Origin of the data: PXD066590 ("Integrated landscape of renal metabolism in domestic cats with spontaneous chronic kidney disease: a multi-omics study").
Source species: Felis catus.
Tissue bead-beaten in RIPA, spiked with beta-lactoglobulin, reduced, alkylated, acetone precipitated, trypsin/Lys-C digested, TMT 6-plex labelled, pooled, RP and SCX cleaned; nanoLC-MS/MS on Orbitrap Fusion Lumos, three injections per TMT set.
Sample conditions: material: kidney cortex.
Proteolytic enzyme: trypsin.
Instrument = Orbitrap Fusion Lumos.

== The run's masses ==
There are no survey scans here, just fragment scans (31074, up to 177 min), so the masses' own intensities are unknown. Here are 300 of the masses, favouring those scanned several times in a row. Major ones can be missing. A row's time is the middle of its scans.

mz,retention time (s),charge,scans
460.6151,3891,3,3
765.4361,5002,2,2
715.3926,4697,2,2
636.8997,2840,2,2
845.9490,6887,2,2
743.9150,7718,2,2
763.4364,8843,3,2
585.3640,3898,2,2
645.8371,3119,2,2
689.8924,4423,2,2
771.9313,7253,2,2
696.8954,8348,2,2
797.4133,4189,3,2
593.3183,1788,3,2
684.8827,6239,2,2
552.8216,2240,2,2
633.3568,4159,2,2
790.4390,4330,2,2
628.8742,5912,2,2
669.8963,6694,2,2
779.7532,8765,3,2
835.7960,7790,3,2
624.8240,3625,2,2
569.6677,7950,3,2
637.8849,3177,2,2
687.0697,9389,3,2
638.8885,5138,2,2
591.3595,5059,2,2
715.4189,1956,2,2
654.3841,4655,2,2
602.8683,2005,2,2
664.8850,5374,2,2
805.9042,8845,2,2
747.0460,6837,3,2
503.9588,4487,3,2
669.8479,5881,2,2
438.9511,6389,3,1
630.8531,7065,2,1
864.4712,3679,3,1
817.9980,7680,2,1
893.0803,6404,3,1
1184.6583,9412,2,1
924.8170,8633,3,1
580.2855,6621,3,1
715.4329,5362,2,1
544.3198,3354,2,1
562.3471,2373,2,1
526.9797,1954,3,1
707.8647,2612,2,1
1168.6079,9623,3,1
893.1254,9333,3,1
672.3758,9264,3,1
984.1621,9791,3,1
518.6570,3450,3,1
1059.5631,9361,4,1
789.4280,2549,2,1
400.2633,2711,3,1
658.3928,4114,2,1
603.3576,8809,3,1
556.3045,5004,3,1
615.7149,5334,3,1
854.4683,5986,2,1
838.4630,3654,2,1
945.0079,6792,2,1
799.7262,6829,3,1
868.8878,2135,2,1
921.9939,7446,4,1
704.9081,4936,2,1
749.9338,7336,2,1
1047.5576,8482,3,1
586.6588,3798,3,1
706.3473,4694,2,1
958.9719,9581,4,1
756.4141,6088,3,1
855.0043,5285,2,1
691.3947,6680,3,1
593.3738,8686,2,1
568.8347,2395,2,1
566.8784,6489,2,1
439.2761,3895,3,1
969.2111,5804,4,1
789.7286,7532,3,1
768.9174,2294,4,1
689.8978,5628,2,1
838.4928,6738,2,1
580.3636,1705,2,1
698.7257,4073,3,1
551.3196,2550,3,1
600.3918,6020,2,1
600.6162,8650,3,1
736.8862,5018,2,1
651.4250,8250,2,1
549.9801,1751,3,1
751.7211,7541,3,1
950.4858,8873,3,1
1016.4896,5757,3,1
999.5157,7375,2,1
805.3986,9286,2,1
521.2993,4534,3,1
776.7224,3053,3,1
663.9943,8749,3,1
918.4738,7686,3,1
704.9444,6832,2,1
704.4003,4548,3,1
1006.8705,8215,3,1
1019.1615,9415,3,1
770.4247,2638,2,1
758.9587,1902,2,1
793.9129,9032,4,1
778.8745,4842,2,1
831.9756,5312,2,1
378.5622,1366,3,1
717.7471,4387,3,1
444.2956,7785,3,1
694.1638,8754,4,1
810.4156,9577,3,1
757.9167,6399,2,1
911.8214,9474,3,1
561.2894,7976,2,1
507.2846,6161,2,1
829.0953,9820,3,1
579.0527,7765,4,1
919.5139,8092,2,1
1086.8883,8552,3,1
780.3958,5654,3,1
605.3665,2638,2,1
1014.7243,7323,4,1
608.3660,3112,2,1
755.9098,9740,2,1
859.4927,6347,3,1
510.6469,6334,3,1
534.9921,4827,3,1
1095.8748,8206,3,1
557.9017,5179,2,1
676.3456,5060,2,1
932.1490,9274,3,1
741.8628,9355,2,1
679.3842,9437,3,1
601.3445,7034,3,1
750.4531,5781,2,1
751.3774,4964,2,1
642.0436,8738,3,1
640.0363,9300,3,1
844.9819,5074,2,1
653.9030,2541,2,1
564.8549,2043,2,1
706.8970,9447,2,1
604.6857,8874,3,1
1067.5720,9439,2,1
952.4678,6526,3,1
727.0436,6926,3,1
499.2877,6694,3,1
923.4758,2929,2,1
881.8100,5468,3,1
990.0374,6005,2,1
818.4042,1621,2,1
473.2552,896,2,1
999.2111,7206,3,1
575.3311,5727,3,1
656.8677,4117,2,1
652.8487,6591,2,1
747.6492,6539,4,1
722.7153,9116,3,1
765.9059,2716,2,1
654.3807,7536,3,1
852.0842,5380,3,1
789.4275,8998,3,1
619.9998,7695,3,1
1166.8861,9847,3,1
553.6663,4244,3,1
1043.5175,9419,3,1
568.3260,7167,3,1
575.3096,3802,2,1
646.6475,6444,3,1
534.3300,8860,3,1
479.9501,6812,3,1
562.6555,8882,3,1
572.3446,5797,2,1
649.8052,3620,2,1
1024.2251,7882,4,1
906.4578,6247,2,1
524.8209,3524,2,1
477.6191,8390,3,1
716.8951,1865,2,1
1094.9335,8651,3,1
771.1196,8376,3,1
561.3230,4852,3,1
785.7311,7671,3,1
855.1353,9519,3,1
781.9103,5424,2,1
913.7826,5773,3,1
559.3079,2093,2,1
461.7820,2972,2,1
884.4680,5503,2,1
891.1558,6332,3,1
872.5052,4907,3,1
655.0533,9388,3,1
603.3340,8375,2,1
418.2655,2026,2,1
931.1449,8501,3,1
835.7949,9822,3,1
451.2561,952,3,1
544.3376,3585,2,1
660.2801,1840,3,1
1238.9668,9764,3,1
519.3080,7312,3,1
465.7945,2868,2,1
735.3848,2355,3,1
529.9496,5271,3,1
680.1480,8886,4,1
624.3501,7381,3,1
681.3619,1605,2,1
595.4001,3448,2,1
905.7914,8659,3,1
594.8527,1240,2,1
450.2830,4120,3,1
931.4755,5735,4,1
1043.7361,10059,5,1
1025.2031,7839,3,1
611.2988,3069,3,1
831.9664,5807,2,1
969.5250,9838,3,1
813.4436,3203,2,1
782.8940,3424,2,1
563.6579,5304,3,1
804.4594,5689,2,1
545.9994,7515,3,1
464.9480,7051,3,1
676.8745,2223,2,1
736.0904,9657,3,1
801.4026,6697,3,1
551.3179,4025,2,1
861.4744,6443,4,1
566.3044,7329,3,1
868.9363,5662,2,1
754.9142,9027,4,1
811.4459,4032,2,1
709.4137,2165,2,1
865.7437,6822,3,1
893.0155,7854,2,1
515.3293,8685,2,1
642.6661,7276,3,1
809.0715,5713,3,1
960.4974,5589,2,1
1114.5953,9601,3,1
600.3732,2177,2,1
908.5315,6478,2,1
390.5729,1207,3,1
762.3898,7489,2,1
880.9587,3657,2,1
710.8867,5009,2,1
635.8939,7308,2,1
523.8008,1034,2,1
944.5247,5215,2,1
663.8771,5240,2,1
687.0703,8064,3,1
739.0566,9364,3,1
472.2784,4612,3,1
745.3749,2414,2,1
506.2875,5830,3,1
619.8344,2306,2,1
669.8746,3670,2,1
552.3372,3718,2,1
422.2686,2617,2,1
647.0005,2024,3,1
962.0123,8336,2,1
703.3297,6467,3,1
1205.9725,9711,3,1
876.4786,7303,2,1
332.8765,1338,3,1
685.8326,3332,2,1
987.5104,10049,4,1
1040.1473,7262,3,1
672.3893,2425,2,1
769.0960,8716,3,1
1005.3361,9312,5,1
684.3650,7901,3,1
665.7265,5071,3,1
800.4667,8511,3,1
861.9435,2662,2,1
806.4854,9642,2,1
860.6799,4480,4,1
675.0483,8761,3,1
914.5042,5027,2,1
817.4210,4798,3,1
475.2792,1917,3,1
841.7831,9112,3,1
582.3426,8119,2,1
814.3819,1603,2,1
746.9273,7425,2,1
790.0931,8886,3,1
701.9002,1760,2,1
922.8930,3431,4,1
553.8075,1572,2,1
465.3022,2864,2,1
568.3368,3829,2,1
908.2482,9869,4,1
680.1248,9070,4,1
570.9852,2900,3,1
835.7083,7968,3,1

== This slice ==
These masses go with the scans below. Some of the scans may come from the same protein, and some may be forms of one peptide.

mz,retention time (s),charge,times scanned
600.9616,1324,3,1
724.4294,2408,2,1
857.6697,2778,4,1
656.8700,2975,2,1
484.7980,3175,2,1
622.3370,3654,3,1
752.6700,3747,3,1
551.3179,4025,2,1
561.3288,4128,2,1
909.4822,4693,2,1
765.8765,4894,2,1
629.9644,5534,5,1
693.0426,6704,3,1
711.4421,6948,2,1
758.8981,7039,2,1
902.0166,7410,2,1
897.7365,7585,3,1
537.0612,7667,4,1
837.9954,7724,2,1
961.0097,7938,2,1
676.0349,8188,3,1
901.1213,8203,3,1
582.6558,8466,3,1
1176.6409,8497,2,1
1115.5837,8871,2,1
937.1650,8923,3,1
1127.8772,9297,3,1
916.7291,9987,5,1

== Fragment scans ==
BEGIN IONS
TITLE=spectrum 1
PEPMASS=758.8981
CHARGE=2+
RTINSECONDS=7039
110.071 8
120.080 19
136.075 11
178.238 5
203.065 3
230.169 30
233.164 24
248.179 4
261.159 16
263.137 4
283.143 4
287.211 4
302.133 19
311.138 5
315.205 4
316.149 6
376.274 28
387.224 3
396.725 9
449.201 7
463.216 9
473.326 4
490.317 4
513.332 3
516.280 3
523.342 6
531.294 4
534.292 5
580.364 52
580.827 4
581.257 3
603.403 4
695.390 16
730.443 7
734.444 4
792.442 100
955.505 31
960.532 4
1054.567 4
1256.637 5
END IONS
Sequence: FLSDVYPDGFK[+229.1629]
Estimated probability: 99%
Also possible: nothing close
Marked peaks:
m/z 120.080: immonium F
m/z 136.075: immonium Y
m/z 203.065: int SD
m/z 230.169: cleaved tag
m/z 233.164: a2
m/z 261.159: b2
m/z 263.137: int VY
m/z 302.133: int SDV
m/z 316.149: int LSD
m/z 376.274: y1
m/z 396.725: y5^2
m/z 463.216: b4
m/z 523.342: y2
m/z 580.364: y3
m/z 695.390: y4
m/z 792.442: y5
m/z 955.505: y6
m/z 1054.567: y7
m/z 1256.637: y9

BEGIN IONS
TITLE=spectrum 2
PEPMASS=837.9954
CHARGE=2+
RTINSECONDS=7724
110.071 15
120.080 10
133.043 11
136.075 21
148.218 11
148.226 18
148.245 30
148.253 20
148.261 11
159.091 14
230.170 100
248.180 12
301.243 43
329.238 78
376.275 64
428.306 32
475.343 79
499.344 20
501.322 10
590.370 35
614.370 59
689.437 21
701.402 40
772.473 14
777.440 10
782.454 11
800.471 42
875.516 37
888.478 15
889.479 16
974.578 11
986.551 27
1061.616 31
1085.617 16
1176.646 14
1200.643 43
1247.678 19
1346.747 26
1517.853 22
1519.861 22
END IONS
Sequence: [+229.1629]-VVADSVWVDVK[+229.1629]
Estimated probability: 99%
Also possible: nothing close
Marked peaks:
m/z 159.091: immonium W
m/z 230.170: cleaved tag
m/z 301.243: a1
m/z 329.238: b1
m/z 376.275: y1
m/z 428.306: b2
m/z 475.343: y2
m/z 499.344: b3
m/z 590.370: y3
m/z 614.370: b4
m/z 689.437: y4
m/z 701.402: b5
m/z 772.473: a6
m/z 782.454: b6-H2O
m/z 800.471: b6
m/z 875.516: y5
m/z 974.578: y6
m/z 986.551: b7
m/z 1061.616: y7
m/z 1085.617: b8
m/z 1176.646: y8
m/z 1200.643: b9
m/z 1247.678: y9
m/z 1346.747: y10

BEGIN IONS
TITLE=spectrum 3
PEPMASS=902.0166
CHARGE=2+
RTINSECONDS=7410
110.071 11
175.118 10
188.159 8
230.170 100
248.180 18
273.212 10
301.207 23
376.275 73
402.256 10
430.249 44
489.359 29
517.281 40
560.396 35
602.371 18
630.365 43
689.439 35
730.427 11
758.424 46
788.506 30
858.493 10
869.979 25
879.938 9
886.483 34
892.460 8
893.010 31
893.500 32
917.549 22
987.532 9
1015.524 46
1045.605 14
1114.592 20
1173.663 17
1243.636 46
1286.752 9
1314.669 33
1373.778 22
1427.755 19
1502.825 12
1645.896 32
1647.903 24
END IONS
Sequence: [+229.1629]-AESLQQEVEALK[+229.1629]
Estimated probability: 99%
Also possible: nothing close
Marked peaks:
m/z 230.170: cleaved tag
m/z 273.212: a1
m/z 301.207: b1
m/z 376.275: y1
m/z 402.256: a2
m/z 430.249: b2
m/z 489.359: y2
m/z 517.281: b3
m/z 560.396: y3
m/z 602.371: a4
m/z 630.365: b4
m/z 689.439: y4
m/z 730.427: a5
m/z 758.424: b5
m/z 788.506: y5
m/z 858.493: a6
m/z 886.483: b6
m/z 893.010: prec-H2O^2
m/z 893.500: prec-NH3^2
m/z 917.549: y6
m/z 987.532: a7
m/z 1015.524: b7
m/z 1045.605: y7
m/z 1114.592: b8
m/z 1173.663: y8
m/z 1243.636: b9
m/z 1286.752: y9
m/z 1314.669: b10
m/z 1373.778: y10
m/z 1427.755: b11
m/z 1502.825: y11

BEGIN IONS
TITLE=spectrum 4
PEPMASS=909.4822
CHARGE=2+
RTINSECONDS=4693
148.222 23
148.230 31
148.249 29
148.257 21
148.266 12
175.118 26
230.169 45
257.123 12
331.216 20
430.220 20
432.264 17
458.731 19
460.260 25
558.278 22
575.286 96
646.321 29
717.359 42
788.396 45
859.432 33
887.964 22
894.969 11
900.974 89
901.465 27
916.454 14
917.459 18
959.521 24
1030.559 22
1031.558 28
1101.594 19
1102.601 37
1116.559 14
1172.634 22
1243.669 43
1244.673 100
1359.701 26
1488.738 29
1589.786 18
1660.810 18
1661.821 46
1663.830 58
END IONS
Sequence: [+229.1629]-TEDAAAAGQASSLLAGR
Estimated probability: 99%
Also possible: nothing close
Marked peaks:
m/z 175.118: y1
m/z 230.169: cleaved tag
m/z 257.123: int AGQ
m/z 331.216: b1
m/z 432.264: a2
m/z 460.260: b2
m/z 575.286: b3
m/z 646.321: b4
m/z 717.359: b5
m/z 788.396: b6
m/z 859.432: b7
m/z 916.454: b8
m/z 959.521: y10
m/z 1030.559: y11
m/z 1031.558: y11 13C
m/z 1101.594: y12
m/z 1172.634: y13
m/z 1243.669: y14

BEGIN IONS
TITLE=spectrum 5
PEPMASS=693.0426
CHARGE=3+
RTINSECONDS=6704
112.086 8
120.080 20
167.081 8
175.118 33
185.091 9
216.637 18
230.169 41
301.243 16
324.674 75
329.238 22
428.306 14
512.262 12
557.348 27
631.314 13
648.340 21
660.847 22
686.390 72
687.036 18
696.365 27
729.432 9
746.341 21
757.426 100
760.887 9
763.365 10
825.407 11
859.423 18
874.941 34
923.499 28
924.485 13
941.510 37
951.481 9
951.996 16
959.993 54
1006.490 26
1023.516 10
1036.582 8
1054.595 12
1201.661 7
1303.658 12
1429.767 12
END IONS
Sequence: [+229.1629]-VVEEAPSIFLDSETRR
Estimated probability: 99%
Also possible: nothing close
Marked peaks:
m/z 112.086: immonium R-NH3
m/z 120.080: immonium F
m/z 167.081: int PS-H2O
m/z 175.118: y1
m/z 185.091: int PS
m/z 216.637: y3^2
m/z 230.169: cleaved tag
m/z 301.243: a1
m/z 324.674: y5^2
m/z 329.238: b1
m/z 428.306: b2
m/z 512.262: y8^2
m/z 557.348: b3
m/z 631.314: y5-NH3
m/z 648.340: y5
m/z 660.847: y11^2
m/z 686.390: b4
m/z 687.036: prec-H2O^3
m/z 696.365: y12^2
m/z 729.432: a5
m/z 746.341: y6-NH3
m/z 757.426: b5
m/z 760.887: y13^2
m/z 763.365: y6
m/z 825.407: y14^2
m/z 859.423: y7-NH3
m/z 874.941: y15^2
m/z 923.499: b7-H2O
m/z 941.510: b7
m/z 951.996: b15^2
m/z 1006.490: y8-NH3
m/z 1023.516: y8
m/z 1036.582: b8-H2O
m/z 1054.595: b8
m/z 1201.661: b9
m/z 1303.658: y11-NH3
m/z 1429.767: b11

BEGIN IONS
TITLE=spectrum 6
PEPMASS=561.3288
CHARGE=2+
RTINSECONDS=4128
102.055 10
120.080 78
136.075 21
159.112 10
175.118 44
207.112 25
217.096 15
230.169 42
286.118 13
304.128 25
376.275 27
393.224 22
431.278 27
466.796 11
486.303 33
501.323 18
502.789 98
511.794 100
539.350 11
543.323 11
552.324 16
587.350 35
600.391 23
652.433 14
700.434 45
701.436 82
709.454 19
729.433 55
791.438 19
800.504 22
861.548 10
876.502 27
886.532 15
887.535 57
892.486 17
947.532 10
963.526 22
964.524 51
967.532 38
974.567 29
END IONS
Sequence: [+229.1629]-TGLVEFAR
Estimated probability: 99%
Also possible: nothing close
Marked peaks:
m/z 102.055: immonium E
m/z 120.080: immonium F
m/z 175.118: y1
m/z 230.169: cleaved tag
m/z 393.224: y3
m/z 501.323: b3
m/z 552.324: prec-H2O^2
m/z 600.391: b4
m/z 701.436: a5
m/z 729.433: b5
m/z 791.438: y7
m/z 876.502: b6
m/z 947.532: b7

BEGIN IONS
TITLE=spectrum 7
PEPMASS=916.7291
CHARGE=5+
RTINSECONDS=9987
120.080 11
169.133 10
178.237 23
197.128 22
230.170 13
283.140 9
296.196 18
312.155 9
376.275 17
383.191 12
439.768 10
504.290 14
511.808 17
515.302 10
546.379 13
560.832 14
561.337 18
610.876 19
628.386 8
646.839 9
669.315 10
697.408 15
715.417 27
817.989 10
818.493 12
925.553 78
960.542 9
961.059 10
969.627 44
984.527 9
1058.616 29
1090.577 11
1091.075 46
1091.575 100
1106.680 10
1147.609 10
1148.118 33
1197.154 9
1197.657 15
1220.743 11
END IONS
Sequence: [+229.1629]-VADLSPIPVVLYSVPANTGLDLPVDAVVTLSQHPNIVGIK[+229.1629]
Estimated probability: 90%
Also possible: nothing close
Marked peaks:
m/z 230.170: cleaved tag
m/z 283.140: int PAN
m/z 296.196: int PVV
m/z 312.155: int PVD
m/z 376.275: y1
m/z 383.191: int PVDA
m/z 515.302: b3
m/z 546.379: y3
m/z 628.386: b4
m/z 697.408: b5-H2O
m/z 715.417: b5
m/z 817.989: y13^2
m/z 818.493: y13^2 13C
m/z 925.553: b7
m/z 969.627: y7
m/z 1058.616: y18^2
m/z 1106.680: y8
m/z 1220.743: b10

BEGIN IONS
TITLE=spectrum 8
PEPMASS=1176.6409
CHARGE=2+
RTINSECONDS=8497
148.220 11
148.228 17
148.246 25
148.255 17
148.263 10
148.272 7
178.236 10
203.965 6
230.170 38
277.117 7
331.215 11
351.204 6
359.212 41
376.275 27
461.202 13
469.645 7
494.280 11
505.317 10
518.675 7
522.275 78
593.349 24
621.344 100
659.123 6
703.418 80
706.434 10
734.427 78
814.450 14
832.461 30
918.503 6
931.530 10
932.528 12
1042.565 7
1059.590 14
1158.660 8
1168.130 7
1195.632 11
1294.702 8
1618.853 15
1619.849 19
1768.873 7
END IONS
Sequence: [+229.1629]-EYVLPSFEVQVEPTEK[+229.1629]
Estimated probability: 99%
Also possible: nothing close
Marked peaks:
m/z 230.170: cleaved tag
m/z 277.117: int FE
m/z 331.215: a1
m/z 359.212: b1
m/z 376.275: y1
m/z 461.202: int PSFE
m/z 494.280: a2
m/z 505.317: y2
m/z 522.275: b2
m/z 593.349: a3
m/z 621.344: b3
m/z 703.418: y4
m/z 706.434: a4
m/z 734.427: b4
m/z 814.450: y5-H2O
m/z 832.461: y5
m/z 931.530: y6
m/z 932.528: y6 13C
m/z 1042.565: y7-NH3
m/z 1059.590: y7
m/z 1158.660: y8
m/z 1168.130: prec-NH3^2
m/z 1618.853: y12
m/z 1619.849: y12 13C

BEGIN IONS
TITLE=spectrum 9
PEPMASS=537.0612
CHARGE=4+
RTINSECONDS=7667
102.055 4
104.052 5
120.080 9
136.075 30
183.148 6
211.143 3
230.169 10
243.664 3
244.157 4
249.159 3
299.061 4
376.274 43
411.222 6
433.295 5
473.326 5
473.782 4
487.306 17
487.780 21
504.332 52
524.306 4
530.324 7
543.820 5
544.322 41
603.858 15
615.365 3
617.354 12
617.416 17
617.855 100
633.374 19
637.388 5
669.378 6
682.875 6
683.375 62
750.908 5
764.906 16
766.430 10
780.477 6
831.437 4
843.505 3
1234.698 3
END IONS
Sequence: [+229.1629]-K[+229.1629]EEELFMYLQK[+229.1629]
Estimated probability: 99%
Also possible: nothing close
Marked peaks:
m/z 102.055: immonium E
m/z 104.052: immonium M
m/z 120.080: immonium F
m/z 136.075: immonium Y
m/z 230.169: cleaved tag
m/z 244.157: y2-NH3^2
m/z 376.274: y1
m/z 487.306: y2-NH3
m/z 487.780: b4^2
m/z 504.332: y2
m/z 544.322: b5^2
m/z 617.416: y3
m/z 617.855: b6^2
m/z 683.375: b7^2
m/z 764.906: b8^2
m/z 780.477: y4
m/z 1234.698: b6

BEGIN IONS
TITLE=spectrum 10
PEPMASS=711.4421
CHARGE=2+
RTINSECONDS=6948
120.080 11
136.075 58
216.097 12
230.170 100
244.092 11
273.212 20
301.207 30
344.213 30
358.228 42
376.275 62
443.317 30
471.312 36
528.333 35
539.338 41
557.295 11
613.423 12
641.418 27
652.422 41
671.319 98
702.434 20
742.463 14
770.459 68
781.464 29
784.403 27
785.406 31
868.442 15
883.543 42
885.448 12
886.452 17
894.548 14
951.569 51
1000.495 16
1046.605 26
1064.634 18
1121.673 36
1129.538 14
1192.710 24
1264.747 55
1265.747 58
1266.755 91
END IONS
Sequence: [+229.1629]-AGIGLELYK[+229.1629]
Estimated probability: 99%
Also possible: nothing close
Marked peaks:
m/z 136.075: immonium Y
m/z 230.170: cleaved tag
m/z 273.212: a1
m/z 301.207: b1
m/z 358.228: b2
m/z 376.275: y1
m/z 443.317: a3
m/z 471.312: b3
m/z 528.333: b4
m/z 539.338: y2
m/z 613.423: a5
m/z 641.418: b5
m/z 652.422: y3
m/z 702.434: prec-H2O^2
m/z 742.463: a6
m/z 770.459: b6
m/z 781.464: y4
m/z 883.543: b7
m/z 894.548: y5
m/z 951.569: y6
m/z 1046.605: b8
m/z 1121.673: y8

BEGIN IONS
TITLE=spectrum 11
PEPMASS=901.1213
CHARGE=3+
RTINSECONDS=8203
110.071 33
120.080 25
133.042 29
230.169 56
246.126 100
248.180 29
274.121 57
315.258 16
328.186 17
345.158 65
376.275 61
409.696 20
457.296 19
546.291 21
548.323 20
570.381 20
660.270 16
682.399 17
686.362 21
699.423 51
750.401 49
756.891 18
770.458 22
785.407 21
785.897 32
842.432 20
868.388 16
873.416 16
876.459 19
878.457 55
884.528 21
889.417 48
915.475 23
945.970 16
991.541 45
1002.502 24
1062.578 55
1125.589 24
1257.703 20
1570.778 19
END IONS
Sequence: C[+57.0215]LAAEDVIFIGPDTHAIQAMGDK[+229.1629]
Estimated probability: 99%
Also possible: nothing close
Marked peaks:
m/z 110.071: immonium H
m/z 120.080: immonium F
m/z 133.042: a1
m/z 230.169: cleaved tag
m/z 246.126: a2
m/z 274.121: b2
m/z 328.186: int DVI
m/z 345.158: b3
m/z 376.275: y1
m/z 548.323: y3
m/z 660.270: b6
m/z 750.401: y5
m/z 756.891: y12^2
m/z 878.457: y6
m/z 915.475: y15^2
m/z 991.541: y7
m/z 1062.578: y8

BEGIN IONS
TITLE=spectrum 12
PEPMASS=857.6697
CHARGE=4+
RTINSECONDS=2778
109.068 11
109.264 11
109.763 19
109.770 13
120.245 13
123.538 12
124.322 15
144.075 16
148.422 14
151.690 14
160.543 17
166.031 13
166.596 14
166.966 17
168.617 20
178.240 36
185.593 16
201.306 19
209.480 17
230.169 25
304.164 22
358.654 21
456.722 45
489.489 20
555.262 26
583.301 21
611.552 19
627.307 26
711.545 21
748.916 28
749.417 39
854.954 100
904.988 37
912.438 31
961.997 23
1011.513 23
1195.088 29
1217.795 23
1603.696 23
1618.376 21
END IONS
Sequence: [+229.1629]-HTDTNNQSAC[+57.0215]FDVPDQK[+229.1629]PVSTPPEER
Estimated probability: 90%
Also possible: nothing close
Marked peaks:
m/z 230.169: cleaved tag
m/z 304.164: y2
m/z 456.722: b6^2
m/z 555.262: b8-H2O^2
m/z 583.301: b3
m/z 627.307: y5
m/z 748.916: y11^2
m/z 749.417: y11^2 13C
m/z 854.954: y13^2
m/z 912.438: b6
m/z 961.997: y15^2
m/z 1011.513: y9

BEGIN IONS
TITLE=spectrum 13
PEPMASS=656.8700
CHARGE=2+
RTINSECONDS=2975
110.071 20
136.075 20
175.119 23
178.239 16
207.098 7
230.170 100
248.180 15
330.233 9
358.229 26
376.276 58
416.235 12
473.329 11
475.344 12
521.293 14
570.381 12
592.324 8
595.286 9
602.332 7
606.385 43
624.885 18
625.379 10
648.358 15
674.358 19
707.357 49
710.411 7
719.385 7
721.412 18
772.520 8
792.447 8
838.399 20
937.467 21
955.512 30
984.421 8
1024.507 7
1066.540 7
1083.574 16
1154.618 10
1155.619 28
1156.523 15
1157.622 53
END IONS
Sequence: [+229.1629]-QYADMVK[+229.1629]
Estimated probability: 99%
Also possible: nothing close
Marked peaks:
m/z 136.075: immonium Y
m/z 230.170: cleaved tag
m/z 330.233: a1
m/z 358.229: b1
m/z 376.276: y1
m/z 475.344: y2
m/z 521.293: b2
m/z 592.324: b3
m/z 606.385: y3
m/z 648.358: prec-NH3^2
m/z 707.357: b4
m/z 721.412: y4
m/z 792.447: y5
m/z 838.399: b5
m/z 937.467: b6
m/z 955.512: y6

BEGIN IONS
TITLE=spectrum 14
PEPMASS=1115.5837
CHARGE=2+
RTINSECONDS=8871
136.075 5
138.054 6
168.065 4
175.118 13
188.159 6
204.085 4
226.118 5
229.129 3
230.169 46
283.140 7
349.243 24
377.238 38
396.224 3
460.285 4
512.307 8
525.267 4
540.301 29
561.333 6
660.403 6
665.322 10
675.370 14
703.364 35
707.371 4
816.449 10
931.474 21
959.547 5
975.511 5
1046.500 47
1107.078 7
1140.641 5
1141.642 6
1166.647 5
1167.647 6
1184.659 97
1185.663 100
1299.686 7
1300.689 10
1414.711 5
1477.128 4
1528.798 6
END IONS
Sequence: [+229.1629]-FYYIDDPQGLEVTITAR
Estimated probability: 99%
Also possible: nothing close
Marked peaks:
m/z 136.075: immonium Y
m/z 175.118: y1
m/z 226.118: int PQ
m/z 229.129: y2-NH3
m/z 230.169: cleaved tag
m/z 283.140: int PQG
m/z 349.243: a1
m/z 377.238: b1
m/z 396.224: int PQGL
m/z 460.285: y4
m/z 512.307: a2
m/z 525.267: int PQGLE
m/z 540.301: b2
m/z 561.333: y5
m/z 660.403: y6
m/z 675.370: a3
m/z 703.364: b3
m/z 816.449: b4
m/z 931.474: b5
m/z 959.547: y9
m/z 1046.500: b6
m/z 1166.647: y11-H2O
m/z 1167.647: y11-H2O 13C
m/z 1184.659: y11
m/z 1185.663: y11 13C
m/z 1299.686: y12
m/z 1300.689: y12 13C
m/z 1414.711: y13

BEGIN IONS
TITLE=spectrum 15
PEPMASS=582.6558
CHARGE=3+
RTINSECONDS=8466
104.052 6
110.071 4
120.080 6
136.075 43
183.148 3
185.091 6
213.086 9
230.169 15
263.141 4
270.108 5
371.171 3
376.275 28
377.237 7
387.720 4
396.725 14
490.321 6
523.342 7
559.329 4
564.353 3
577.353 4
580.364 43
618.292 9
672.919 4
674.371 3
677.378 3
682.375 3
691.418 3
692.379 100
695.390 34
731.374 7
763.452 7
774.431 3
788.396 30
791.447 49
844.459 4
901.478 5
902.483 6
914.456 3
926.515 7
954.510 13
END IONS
Against scan 1, the neutral mass is about 229.16 Da heavier. Shared peaks include that scan's y1, y2, y3, y4 and y5^2. Moved by the same mass: that scan's b2 to 490.321, b4 to 692.379.
Sequence: [+229.1629]-FLSDVYPDGFK[+229.1629]
Estimated probability: 99%
Also possible: nothing close
Marked peaks:
m/z 120.080: immonium F
m/z 136.075: immonium Y
m/z 185.091: int PD-CO
m/z 213.086: int PD
m/z 230.169: cleaved tag
m/z 270.108: int PDG
m/z 376.275: y1
m/z 377.237: b1
m/z 387.720: y5-H2O^2
m/z 396.725: y5^2
m/z 490.321: b2
m/z 523.342: y2
m/z 577.353: b3
m/z 580.364: y3
m/z 674.371: b4-H2O
m/z 677.378: y4-H2O
m/z 692.379: b4
m/z 695.390: y4
m/z 763.452: a5
m/z 774.431: y5-H2O
m/z 791.447: b5
m/z 926.515: a6
m/z 954.510: b6

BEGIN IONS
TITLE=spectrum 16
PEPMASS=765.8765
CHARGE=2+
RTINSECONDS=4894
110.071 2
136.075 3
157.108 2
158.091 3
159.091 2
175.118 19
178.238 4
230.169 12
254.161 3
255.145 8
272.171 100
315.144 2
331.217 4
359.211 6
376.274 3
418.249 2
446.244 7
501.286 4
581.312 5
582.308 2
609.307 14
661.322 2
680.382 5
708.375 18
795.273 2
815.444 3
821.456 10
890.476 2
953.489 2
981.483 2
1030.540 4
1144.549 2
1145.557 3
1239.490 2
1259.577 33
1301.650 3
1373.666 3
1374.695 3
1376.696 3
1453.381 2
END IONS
Sequence: [+229.1629]-ESYVLC[+57.0215]YDPR
Estimated probability: 99%
Also possible: nothing close
Marked peaks:
m/z 136.075: immonium Y
m/z 157.108: y1-H2O
m/z 158.091: y1-NH3
m/z 175.118: y1
m/z 230.169: cleaved tag
m/z 254.161: y2-H2O
m/z 255.145: y2-NH3
m/z 272.171: y2
m/z 331.217: a1
m/z 359.211: b1
m/z 418.249: a2
m/z 446.244: b2
m/z 581.312: a3
m/z 609.307: b3
m/z 680.382: a4
m/z 708.375: b4
m/z 821.456: b5
m/z 953.489: a6
m/z 981.483: b6
m/z 1144.549: b7
m/z 1145.557: b7 13C
m/z 1259.577: b8

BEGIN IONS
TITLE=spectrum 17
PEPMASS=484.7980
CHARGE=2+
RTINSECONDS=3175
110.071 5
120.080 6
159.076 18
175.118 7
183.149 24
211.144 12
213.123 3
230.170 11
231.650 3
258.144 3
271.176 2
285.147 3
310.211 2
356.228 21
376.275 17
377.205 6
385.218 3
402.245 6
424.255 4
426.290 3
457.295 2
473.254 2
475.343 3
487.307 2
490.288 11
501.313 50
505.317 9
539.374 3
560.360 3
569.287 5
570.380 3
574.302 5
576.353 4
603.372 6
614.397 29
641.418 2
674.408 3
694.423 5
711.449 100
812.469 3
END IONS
Sequence: TGVPIVNLR
Estimated probability: 99%
Also possible: nothing close
Marked peaks:
m/z 159.076: b2
m/z 175.118: y1
m/z 183.149: int PI-CO
m/z 211.144: int PI
m/z 258.144: b3
m/z 271.176: y2-NH3
m/z 310.211: int VPI
m/z 356.228: y6^2
m/z 385.218: y3-NH3
m/z 402.245: y3
m/z 424.255: int PIVN
m/z 501.313: y4
m/z 614.397: y5
m/z 694.423: y6-NH3
m/z 711.449: y6

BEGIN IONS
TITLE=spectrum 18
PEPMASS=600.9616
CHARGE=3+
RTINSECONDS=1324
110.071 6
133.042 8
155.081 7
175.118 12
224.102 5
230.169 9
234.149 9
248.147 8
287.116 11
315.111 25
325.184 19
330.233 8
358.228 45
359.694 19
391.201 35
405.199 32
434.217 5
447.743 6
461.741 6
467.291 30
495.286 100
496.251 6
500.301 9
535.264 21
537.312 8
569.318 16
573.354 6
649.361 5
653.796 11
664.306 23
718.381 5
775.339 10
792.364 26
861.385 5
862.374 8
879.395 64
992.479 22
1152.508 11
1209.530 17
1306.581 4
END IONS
Sequence: [+229.1629]-QHPGC[+57.0215]LSQETC[+57.0215]VR
Estimated probability: 99%
Also possible: nothing close
Marked peaks:
m/z 110.071: immonium H
m/z 133.042: immonium C(cam)
m/z 155.081: int PG
m/z 175.118: y1
m/z 230.169: cleaved tag
m/z 248.147: b2^2
m/z 315.111: int PGC[+57.0215]
m/z 325.184: b4^2
m/z 330.233: a1
m/z 358.228: b1
m/z 405.199: b5^2
m/z 434.217: y3
m/z 461.741: b6^2
m/z 467.291: a2
m/z 495.286: b2
m/z 496.251: b7-H2O^2
m/z 535.264: y4
m/z 649.361: b4
m/z 653.796: y11^2
m/z 664.306: y5
m/z 775.339: y6-NH3
m/z 792.364: y6
m/z 861.385: y7-H2O
m/z 862.374: y7-NH3
m/z 879.395: y7
m/z 992.479: y8
m/z 1152.508: y9
m/z 1209.530: y10
m/z 1306.581: y11

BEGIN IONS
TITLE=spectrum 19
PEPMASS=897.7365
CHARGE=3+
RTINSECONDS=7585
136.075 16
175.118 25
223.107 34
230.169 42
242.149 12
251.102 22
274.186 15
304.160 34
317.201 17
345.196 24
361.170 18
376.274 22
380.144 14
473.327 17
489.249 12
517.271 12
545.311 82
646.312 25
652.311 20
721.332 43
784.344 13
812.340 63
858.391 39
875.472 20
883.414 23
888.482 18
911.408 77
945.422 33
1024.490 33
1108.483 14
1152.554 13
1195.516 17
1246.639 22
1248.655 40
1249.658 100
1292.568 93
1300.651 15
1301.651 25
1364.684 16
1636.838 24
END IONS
Sequence: [+229.1629]-N[+0.9840]GSYC[+57.0215]VLQMDPSYSPDENEVR at M+1
Estimated probability: 90%
Also possible: nothing close
Marked peaks:
m/z 136.075: immonium Y
m/z 175.118: y1
m/z 223.107: int SY-CO
m/z 230.169: cleaved tag
m/z 242.149: int LQ
m/z 251.102: int SY
m/z 274.186: y2
m/z 317.201: a1
m/z 345.196: b1
m/z 489.249: b3
m/z 517.271: y4
m/z 646.312: y5
m/z 652.311: b4
m/z 784.344: a5
m/z 812.340: b5
m/z 858.391: y7
m/z 883.414: a6
m/z 911.408: b6
m/z 945.422: y8
m/z 1024.490: b7
m/z 1108.483: y9
m/z 1152.554: b8
m/z 1195.516: y10
m/z 1292.568: y11

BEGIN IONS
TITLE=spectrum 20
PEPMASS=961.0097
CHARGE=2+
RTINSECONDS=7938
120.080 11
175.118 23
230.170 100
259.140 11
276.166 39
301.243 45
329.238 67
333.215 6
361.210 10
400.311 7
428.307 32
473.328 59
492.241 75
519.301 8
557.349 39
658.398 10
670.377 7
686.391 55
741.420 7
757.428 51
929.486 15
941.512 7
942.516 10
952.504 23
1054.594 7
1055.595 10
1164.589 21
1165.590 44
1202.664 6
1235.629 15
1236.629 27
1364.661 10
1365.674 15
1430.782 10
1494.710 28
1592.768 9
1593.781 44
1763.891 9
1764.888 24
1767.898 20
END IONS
Against scan 5, the neutral mass is about 156.10 Da lighter. Shared peaks include that scan's b1, b2, b3, b4, b5, b7, b8 and y1. Moved by the same mass: that scan's y5 to 492.241 (y4 here).
Sequence: [+229.1629]-VVEEAPSIFLDSETR
Estimated probability: 99%
Also possible: nothing close
Marked peaks:
m/z 120.080: immonium F
m/z 175.118: y1
m/z 230.170: cleaved tag
m/z 259.140: y2-NH3
m/z 276.166: y2
m/z 301.243: a1
m/z 329.238: b1
m/z 400.311: a2
m/z 428.307: b2
m/z 492.241: y4
m/z 557.349: b3
m/z 658.398: a4
m/z 686.391: b4
m/z 757.428: b5
m/z 941.512: b7
m/z 1054.594: b8
m/z 1164.589: y10
m/z 1235.629: y11
m/z 1364.661: y12
m/z 1365.674: y12 13C
m/z 1592.768: y14

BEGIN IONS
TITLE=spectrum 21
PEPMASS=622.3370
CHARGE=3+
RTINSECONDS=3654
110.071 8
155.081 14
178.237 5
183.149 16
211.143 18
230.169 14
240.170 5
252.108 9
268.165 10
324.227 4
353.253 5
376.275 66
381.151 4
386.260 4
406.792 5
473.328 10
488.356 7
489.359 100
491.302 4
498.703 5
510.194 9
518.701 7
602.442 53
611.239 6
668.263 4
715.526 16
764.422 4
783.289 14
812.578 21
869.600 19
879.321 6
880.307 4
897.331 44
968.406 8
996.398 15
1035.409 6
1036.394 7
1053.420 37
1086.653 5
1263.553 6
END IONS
Sequence: HNEETGDNVGPLIIK[+229.1629]
Estimated probability: 99%
Also possible: nothing close
Marked peaks:
m/z 110.071: immonium H
m/z 155.081: int GP
m/z 183.149: int PL-CO
m/z 211.143: int PL
m/z 230.169: cleaved tag
m/z 252.108: b2
m/z 268.165: int GPL
m/z 324.227: int PLI
m/z 376.275: y1
m/z 381.151: b3
m/z 406.792: y5^2
m/z 489.359: y2
m/z 498.703: b9^2
m/z 510.194: b4
m/z 518.701: b10-NH3^2
m/z 602.442: y3
m/z 611.239: b5
m/z 668.263: b6
m/z 715.526: y4
m/z 783.289: b7
m/z 812.578: y5
m/z 869.600: y6
m/z 879.321: b8-H2O
m/z 880.307: b8-NH3
m/z 897.331: b8
m/z 968.406: a9
m/z 996.398: b9
m/z 1035.409: b10-H2O
m/z 1036.394: b10-NH3
m/z 1053.420: b10
m/z 1263.553: b12

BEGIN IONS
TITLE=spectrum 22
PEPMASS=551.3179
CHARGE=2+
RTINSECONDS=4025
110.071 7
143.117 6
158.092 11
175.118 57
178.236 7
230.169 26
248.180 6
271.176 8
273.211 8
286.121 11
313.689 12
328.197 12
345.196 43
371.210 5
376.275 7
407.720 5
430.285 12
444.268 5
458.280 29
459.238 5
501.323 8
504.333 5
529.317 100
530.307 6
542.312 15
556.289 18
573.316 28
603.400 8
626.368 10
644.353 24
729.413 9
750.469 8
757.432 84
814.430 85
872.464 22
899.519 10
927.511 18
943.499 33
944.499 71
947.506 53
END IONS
Sequence: [+229.1629]-DLAPMGIR
Estimated probability: 99%
Also possible: nothing close
Marked peaks:
m/z 158.092: y1-NH3
m/z 175.118: y1
m/z 230.169: cleaved tag
m/z 271.176: y2-NH3
m/z 286.121: int PMG
m/z 328.197: y3-NH3
m/z 345.196: b1
m/z 430.285: a2
m/z 458.280: b2
m/z 459.238: y4-NH3
m/z 501.323: a3
m/z 529.317: b3
m/z 542.312: prec-H2O^2
m/z 556.289: y5-NH3
m/z 573.316: y5
m/z 626.368: b4
m/z 644.353: y6
m/z 757.432: y7
m/z 814.430: b6
m/z 899.519: a7
m/z 927.511: b7

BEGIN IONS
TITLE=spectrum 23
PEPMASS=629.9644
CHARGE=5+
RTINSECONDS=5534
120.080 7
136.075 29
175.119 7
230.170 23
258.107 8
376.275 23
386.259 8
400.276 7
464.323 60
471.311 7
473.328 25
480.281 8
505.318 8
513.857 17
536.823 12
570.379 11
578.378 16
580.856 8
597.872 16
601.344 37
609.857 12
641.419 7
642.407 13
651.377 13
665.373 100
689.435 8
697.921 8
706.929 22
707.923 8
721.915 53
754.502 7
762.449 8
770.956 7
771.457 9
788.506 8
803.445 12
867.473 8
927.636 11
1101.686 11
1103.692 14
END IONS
Sequence: [+229.1629]-K[+229.1629]NEELEQLYQEQEVPK[+229.1629]PK[+229.1629]
Estimated probability: 99%
Also possible: nothing close
Marked peaks:
m/z 136.075: immonium Y
m/z 230.170: cleaved tag
m/z 258.107: int EQ
m/z 376.275: y1
m/z 464.323: y4^2
m/z 473.328: y2
m/z 480.281: b4^2
m/z 513.857: y5^2
m/z 536.823: b5^2
m/z 578.378: y6^2
m/z 601.344: b6^2
m/z 642.407: y7^2
m/z 665.373: b7^2
m/z 697.921: y8-H2O^2
m/z 706.929: y8^2
m/z 721.915: b8^2
m/z 762.449: y9-NH3^2
m/z 770.956: y9^2
m/z 771.457: y9^2 13C
m/z 803.445: b9^2
m/z 867.473: b10^2
m/z 927.636: y4
Probable second peptide in the scan: [+229.1629]-GLAVALEK[+229.1629], 2+, precursor 629.91. Ions: b2 400.276, b3 471.311, y2 505.318, b4 570.379, b5 641.419, y4 689.435, b6 754.502, y5 788.506

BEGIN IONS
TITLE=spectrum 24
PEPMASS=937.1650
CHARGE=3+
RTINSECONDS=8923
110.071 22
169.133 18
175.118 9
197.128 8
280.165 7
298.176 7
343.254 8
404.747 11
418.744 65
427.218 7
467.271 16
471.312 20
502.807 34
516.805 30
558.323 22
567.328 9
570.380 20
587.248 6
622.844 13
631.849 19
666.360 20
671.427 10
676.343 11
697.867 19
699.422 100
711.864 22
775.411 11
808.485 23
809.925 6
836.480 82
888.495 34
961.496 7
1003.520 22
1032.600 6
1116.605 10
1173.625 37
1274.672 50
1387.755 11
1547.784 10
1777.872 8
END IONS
Sequence: [+229.1629]-LQVEHPVTEC[+57.0215]ITGLDLVQEMIR
Estimated probability: 99%
Also possible: nothing close
Marked peaks:
m/z 110.071: immonium H
m/z 169.133: int PV-CO
m/z 175.118: y1
m/z 197.128: int PV
m/z 280.165: int PVT-H2O
m/z 298.176: int PVT
m/z 343.254: b1
m/z 418.744: b5^2
m/z 427.218: int PVTE
m/z 467.271: b6^2
m/z 471.312: b2
m/z 516.805: b7^2
m/z 558.323: b8-H2O^2
m/z 567.328: b8^2
m/z 570.380: b3
m/z 587.248: int PVTEC[+57.0215]
m/z 622.844: b9-H2O^2
m/z 631.849: b9^2
m/z 671.427: a4
m/z 676.343: y5
m/z 699.422: b4
m/z 711.864: b10^2
m/z 775.411: y6
m/z 808.485: a5
m/z 809.925: b12-H2O^2
m/z 836.480: b5
m/z 888.495: y7
m/z 961.496: b15^2
m/z 1003.520: y8
m/z 1032.600: b7
m/z 1116.605: y9
m/z 1173.625: y10
m/z 1274.672: y11
m/z 1387.755: y12
m/z 1547.784: y13
m/z 1777.872: y15

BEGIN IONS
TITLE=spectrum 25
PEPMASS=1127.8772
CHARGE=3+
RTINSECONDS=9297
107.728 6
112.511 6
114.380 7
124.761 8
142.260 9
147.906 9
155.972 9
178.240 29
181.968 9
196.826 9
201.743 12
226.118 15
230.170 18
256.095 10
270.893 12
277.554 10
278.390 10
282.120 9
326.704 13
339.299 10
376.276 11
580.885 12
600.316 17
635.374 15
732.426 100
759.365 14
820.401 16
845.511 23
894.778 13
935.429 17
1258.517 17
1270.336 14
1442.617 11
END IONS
Sequence: [+229.1629]-ASPDGYDC[+57.0215]YFDNVGGEFSNIVIPQMK[+229.1629]
Estimated probability: 90%
Also possible: nothing close
Marked peaks:
m/z 226.118: int PQ
m/z 230.170: cleaved tag
m/z 376.276: y1
m/z 600.316: b4
m/z 635.374: y3
m/z 732.426: y4
m/z 820.401: b6
m/z 845.511: y5
m/z 935.429: b7
m/z 1258.517: b9

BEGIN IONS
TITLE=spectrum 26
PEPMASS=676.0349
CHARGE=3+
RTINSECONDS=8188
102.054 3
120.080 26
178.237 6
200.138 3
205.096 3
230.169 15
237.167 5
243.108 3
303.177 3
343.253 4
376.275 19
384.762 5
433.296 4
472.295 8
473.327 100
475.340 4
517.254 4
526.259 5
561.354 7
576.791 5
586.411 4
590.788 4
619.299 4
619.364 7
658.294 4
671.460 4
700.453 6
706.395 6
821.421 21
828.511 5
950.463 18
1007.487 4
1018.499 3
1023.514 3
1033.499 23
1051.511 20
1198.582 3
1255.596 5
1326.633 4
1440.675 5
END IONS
Sequence: [+229.1629]-LEFSDETFGANIPK[+229.1629]
Estimated probability: 99%
Also possible: nothing close
Marked peaks:
m/z 102.054: immonium E
m/z 120.080: immonium F
m/z 205.096: int FG
m/z 230.169: cleaved tag
m/z 237.167: y2^2
m/z 243.108: int GAN
m/z 343.253: b1
m/z 376.275: y1
m/z 472.295: b2
m/z 473.327: y2
m/z 586.411: y3
m/z 619.364: b3
m/z 700.453: y4
m/z 706.395: b4
m/z 821.421: b5
m/z 828.511: y6
m/z 950.463: b6
m/z 1023.514: a7
m/z 1033.499: b7-H2O
m/z 1051.511: b7
m/z 1198.582: b8
m/z 1255.596: b9
m/z 1326.633: b10
m/z 1440.675: b11

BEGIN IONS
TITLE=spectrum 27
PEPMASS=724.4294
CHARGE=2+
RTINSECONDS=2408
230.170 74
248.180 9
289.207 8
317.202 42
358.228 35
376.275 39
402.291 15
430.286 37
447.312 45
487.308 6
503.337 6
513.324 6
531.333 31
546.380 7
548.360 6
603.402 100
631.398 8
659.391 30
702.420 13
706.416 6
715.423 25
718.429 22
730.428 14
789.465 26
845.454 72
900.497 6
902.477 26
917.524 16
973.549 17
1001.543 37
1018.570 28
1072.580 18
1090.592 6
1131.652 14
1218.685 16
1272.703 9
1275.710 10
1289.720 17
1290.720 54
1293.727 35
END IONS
Sequence: [+229.1629]-SLTQADGVAK[+229.1629]
Estimated probability: 99%
Also possible: nothing close
Marked peaks:
m/z 230.170: cleaved tag
m/z 289.207: a1
m/z 317.202: b1
m/z 376.275: y1
m/z 402.291: a2
m/z 430.286: b2
m/z 447.312: y2
m/z 503.337: a3
m/z 513.324: b3-H2O
m/z 531.333: b3
m/z 546.380: y3
m/z 603.402: y4
m/z 631.398: a4
m/z 659.391: b4
m/z 715.423: prec-H2O^2
m/z 718.429: y5
m/z 730.428: b5
m/z 789.465: y6
m/z 845.454: b6
m/z 900.497: y7-NH3
m/z 902.477: b7
m/z 917.524: y7
m/z 973.549: a8
m/z 1001.543: b8
m/z 1018.570: y8
m/z 1072.580: b9
m/z 1131.652: y9

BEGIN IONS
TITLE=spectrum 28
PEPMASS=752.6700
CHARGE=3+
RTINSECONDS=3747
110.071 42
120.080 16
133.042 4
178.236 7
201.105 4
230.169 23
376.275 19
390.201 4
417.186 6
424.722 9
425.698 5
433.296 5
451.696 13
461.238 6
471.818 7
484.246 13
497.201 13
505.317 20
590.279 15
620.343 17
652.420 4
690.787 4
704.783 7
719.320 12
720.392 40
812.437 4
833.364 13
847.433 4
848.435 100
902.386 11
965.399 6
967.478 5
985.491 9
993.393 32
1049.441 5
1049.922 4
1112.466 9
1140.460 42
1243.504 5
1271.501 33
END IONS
Sequence: [+229.1629]-C[+57.0215]AEENC[+57.0215]FMHPMDEK[+229.1629]
Estimated probability: 99%
Also possible: nothing close
Marked peaks:
m/z 110.071: immonium H
m/z 120.080: immonium F
m/z 133.042: immonium C(cam)
m/z 230.169: cleaved tag
m/z 376.275: y1
m/z 390.201: b1
m/z 424.722: y5^2
m/z 461.238: b2
m/z 484.246: y6-H2O^2
m/z 497.201: int MHPM
m/z 505.317: y2
m/z 590.279: b3
m/z 620.343: y3
m/z 704.783: b9^2
m/z 719.320: b4
m/z 833.364: b5
m/z 848.435: y5
m/z 965.399: a6
m/z 967.478: y6-H2O
m/z 985.491: y6
m/z 993.393: b6
m/z 1112.466: a7
m/z 1140.460: b7
m/z 1243.504: a8
m/z 1271.501: b8

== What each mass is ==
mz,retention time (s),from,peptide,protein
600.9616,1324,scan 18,[+229.1629]-QHPGC[+57.0215]LSQETC[+57.0215]VR,EHHADH
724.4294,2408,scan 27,[+229.1629]-SLTQADGVAK[+229.1629],Complement C3 (A0ABI8ASK7)
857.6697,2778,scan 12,[+229.1629]-HTDTNNQSAC[+57.0215]FDVPDQK[+229.1629]PVSTPPEER,PRRC2C
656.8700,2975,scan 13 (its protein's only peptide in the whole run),[+229.1629]-QYADMVK[+229.1629],CD14 (rests on one peptide)
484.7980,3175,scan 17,TGVPIVNLR,COL18A1
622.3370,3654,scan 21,HNEETGDNVGPLIIK[+229.1629],CISD1
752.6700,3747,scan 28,[+229.1629]-C[+57.0215]AEENC[+57.0215]FMHPMDEK[+229.1629],Complement C3 (A0ABI8ASK7)
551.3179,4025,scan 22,[+229.1629]-DLAPMGIR,HSD17B10
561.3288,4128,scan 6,[+229.1629]-TGLVEFAR,ATIC
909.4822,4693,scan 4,[+229.1629]-TEDAAAAGQASSLLAGR,COL18A1
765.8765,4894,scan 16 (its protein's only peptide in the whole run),[+229.1629]-ESYVLC[+57.0215]YDPR,ENDOG (rests on one peptide)
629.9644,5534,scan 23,[+229.1629]-K[+229.1629]NEELEQLYQEQEVPK[+229.1629]PK[+229.1629],PNPO
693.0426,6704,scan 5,[+229.1629]-VVEEAPSIFLDSETRR,PCCA
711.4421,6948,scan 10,[+229.1629]-AGIGLELYK[+229.1629],SCPEP1
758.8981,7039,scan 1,FLSDVYPDGFK[+229.1629],PCCA
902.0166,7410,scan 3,[+229.1629]-AESLQQEVEALK[+229.1629],DCTN1
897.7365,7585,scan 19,[+229.1629]-N[+0.9840]GSYC[+57.0215]VLQMDPSYSPDENEVR at M+1,ATIC
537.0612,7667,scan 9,[+229.1629]-K[+229.1629]EEELFMYLQK[+229.1629],EHHADH
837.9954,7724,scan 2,[+229.1629]-VVADSVWVDVK[+229.1629],Complement C3 (A0ABI8ASK7)
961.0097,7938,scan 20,[+229.1629]-VVEEAPSIFLDSETR,PCCA
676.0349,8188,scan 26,[+229.1629]-LEFSDETFGANIPK[+229.1629],GFM1
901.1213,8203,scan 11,C[+57.0215]LAAEDVIFIGPDTHAIQAMGDK[+229.1629],PCCA
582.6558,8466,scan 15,[+229.1629]-FLSDVYPDGFK[+229.1629],PCCA
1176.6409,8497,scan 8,[+229.1629]-EYVLPSFEVQVEPTEK[+229.1629],Complement C3 (A0ABI8ASK7)
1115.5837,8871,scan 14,[+229.1629]-FYYIDDPQGLEVTITAR,Complement C3 (A0ABI8ASK7)
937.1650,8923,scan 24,[+229.1629]-LQVEHPVTEC[+57.0215]ITGLDLVQEMIR,PCCA
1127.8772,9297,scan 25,[+229.1629]-ASPDGYDC[+57.0215]YFDNVGGEFSNIVIPQMK[+229.1629],PTGR1
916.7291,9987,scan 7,[+229.1629]-VADLSPIPVVLYSVPANTGLDLPVDAVVTLSQHPNIVGIK[+229.1629],HOGA1

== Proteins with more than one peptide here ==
- Scans 1, 5, 11, 15, 20 and 24: 5 peptides of Propionyl-CoA carboxylase alpha chain, mitochondrial (PCCA, A0ABI7WMA6). These scans cover residues 159-181, 303-318, 358-379 and 507-517 of its 734 residues.
- Scans 2, 8, 14, 27 and 28: 5 peptides of Complement C3 (C3, A0ABI8ASK7). These scans cover residues 226-258, 398-407, 547-557 and 1591-1604 of its 1741 residues.
- Scans 4 and 17: 2 peptides of Thrombospondin-like N-terminal domain-containing protein (COL18A1, A0ABI7ZPG2). These scans cover residues 1374-1382 and 1448-1464 of its 1492 residues.
- Scans 6 and 19: 2 peptides of Bifunctional purine biosynthesis protein ATIC (ATIC, A0ABI7ZRX7). These scans cover residues 15-22 and 359-379 of its 592 residues.
- Scans 9 and 18: 2 peptides of Peroxisomal bifunctional enzyme (EHHADH, A0ABI8A615). These scans cover residues 306-318 and 334-344 of its 806 residues.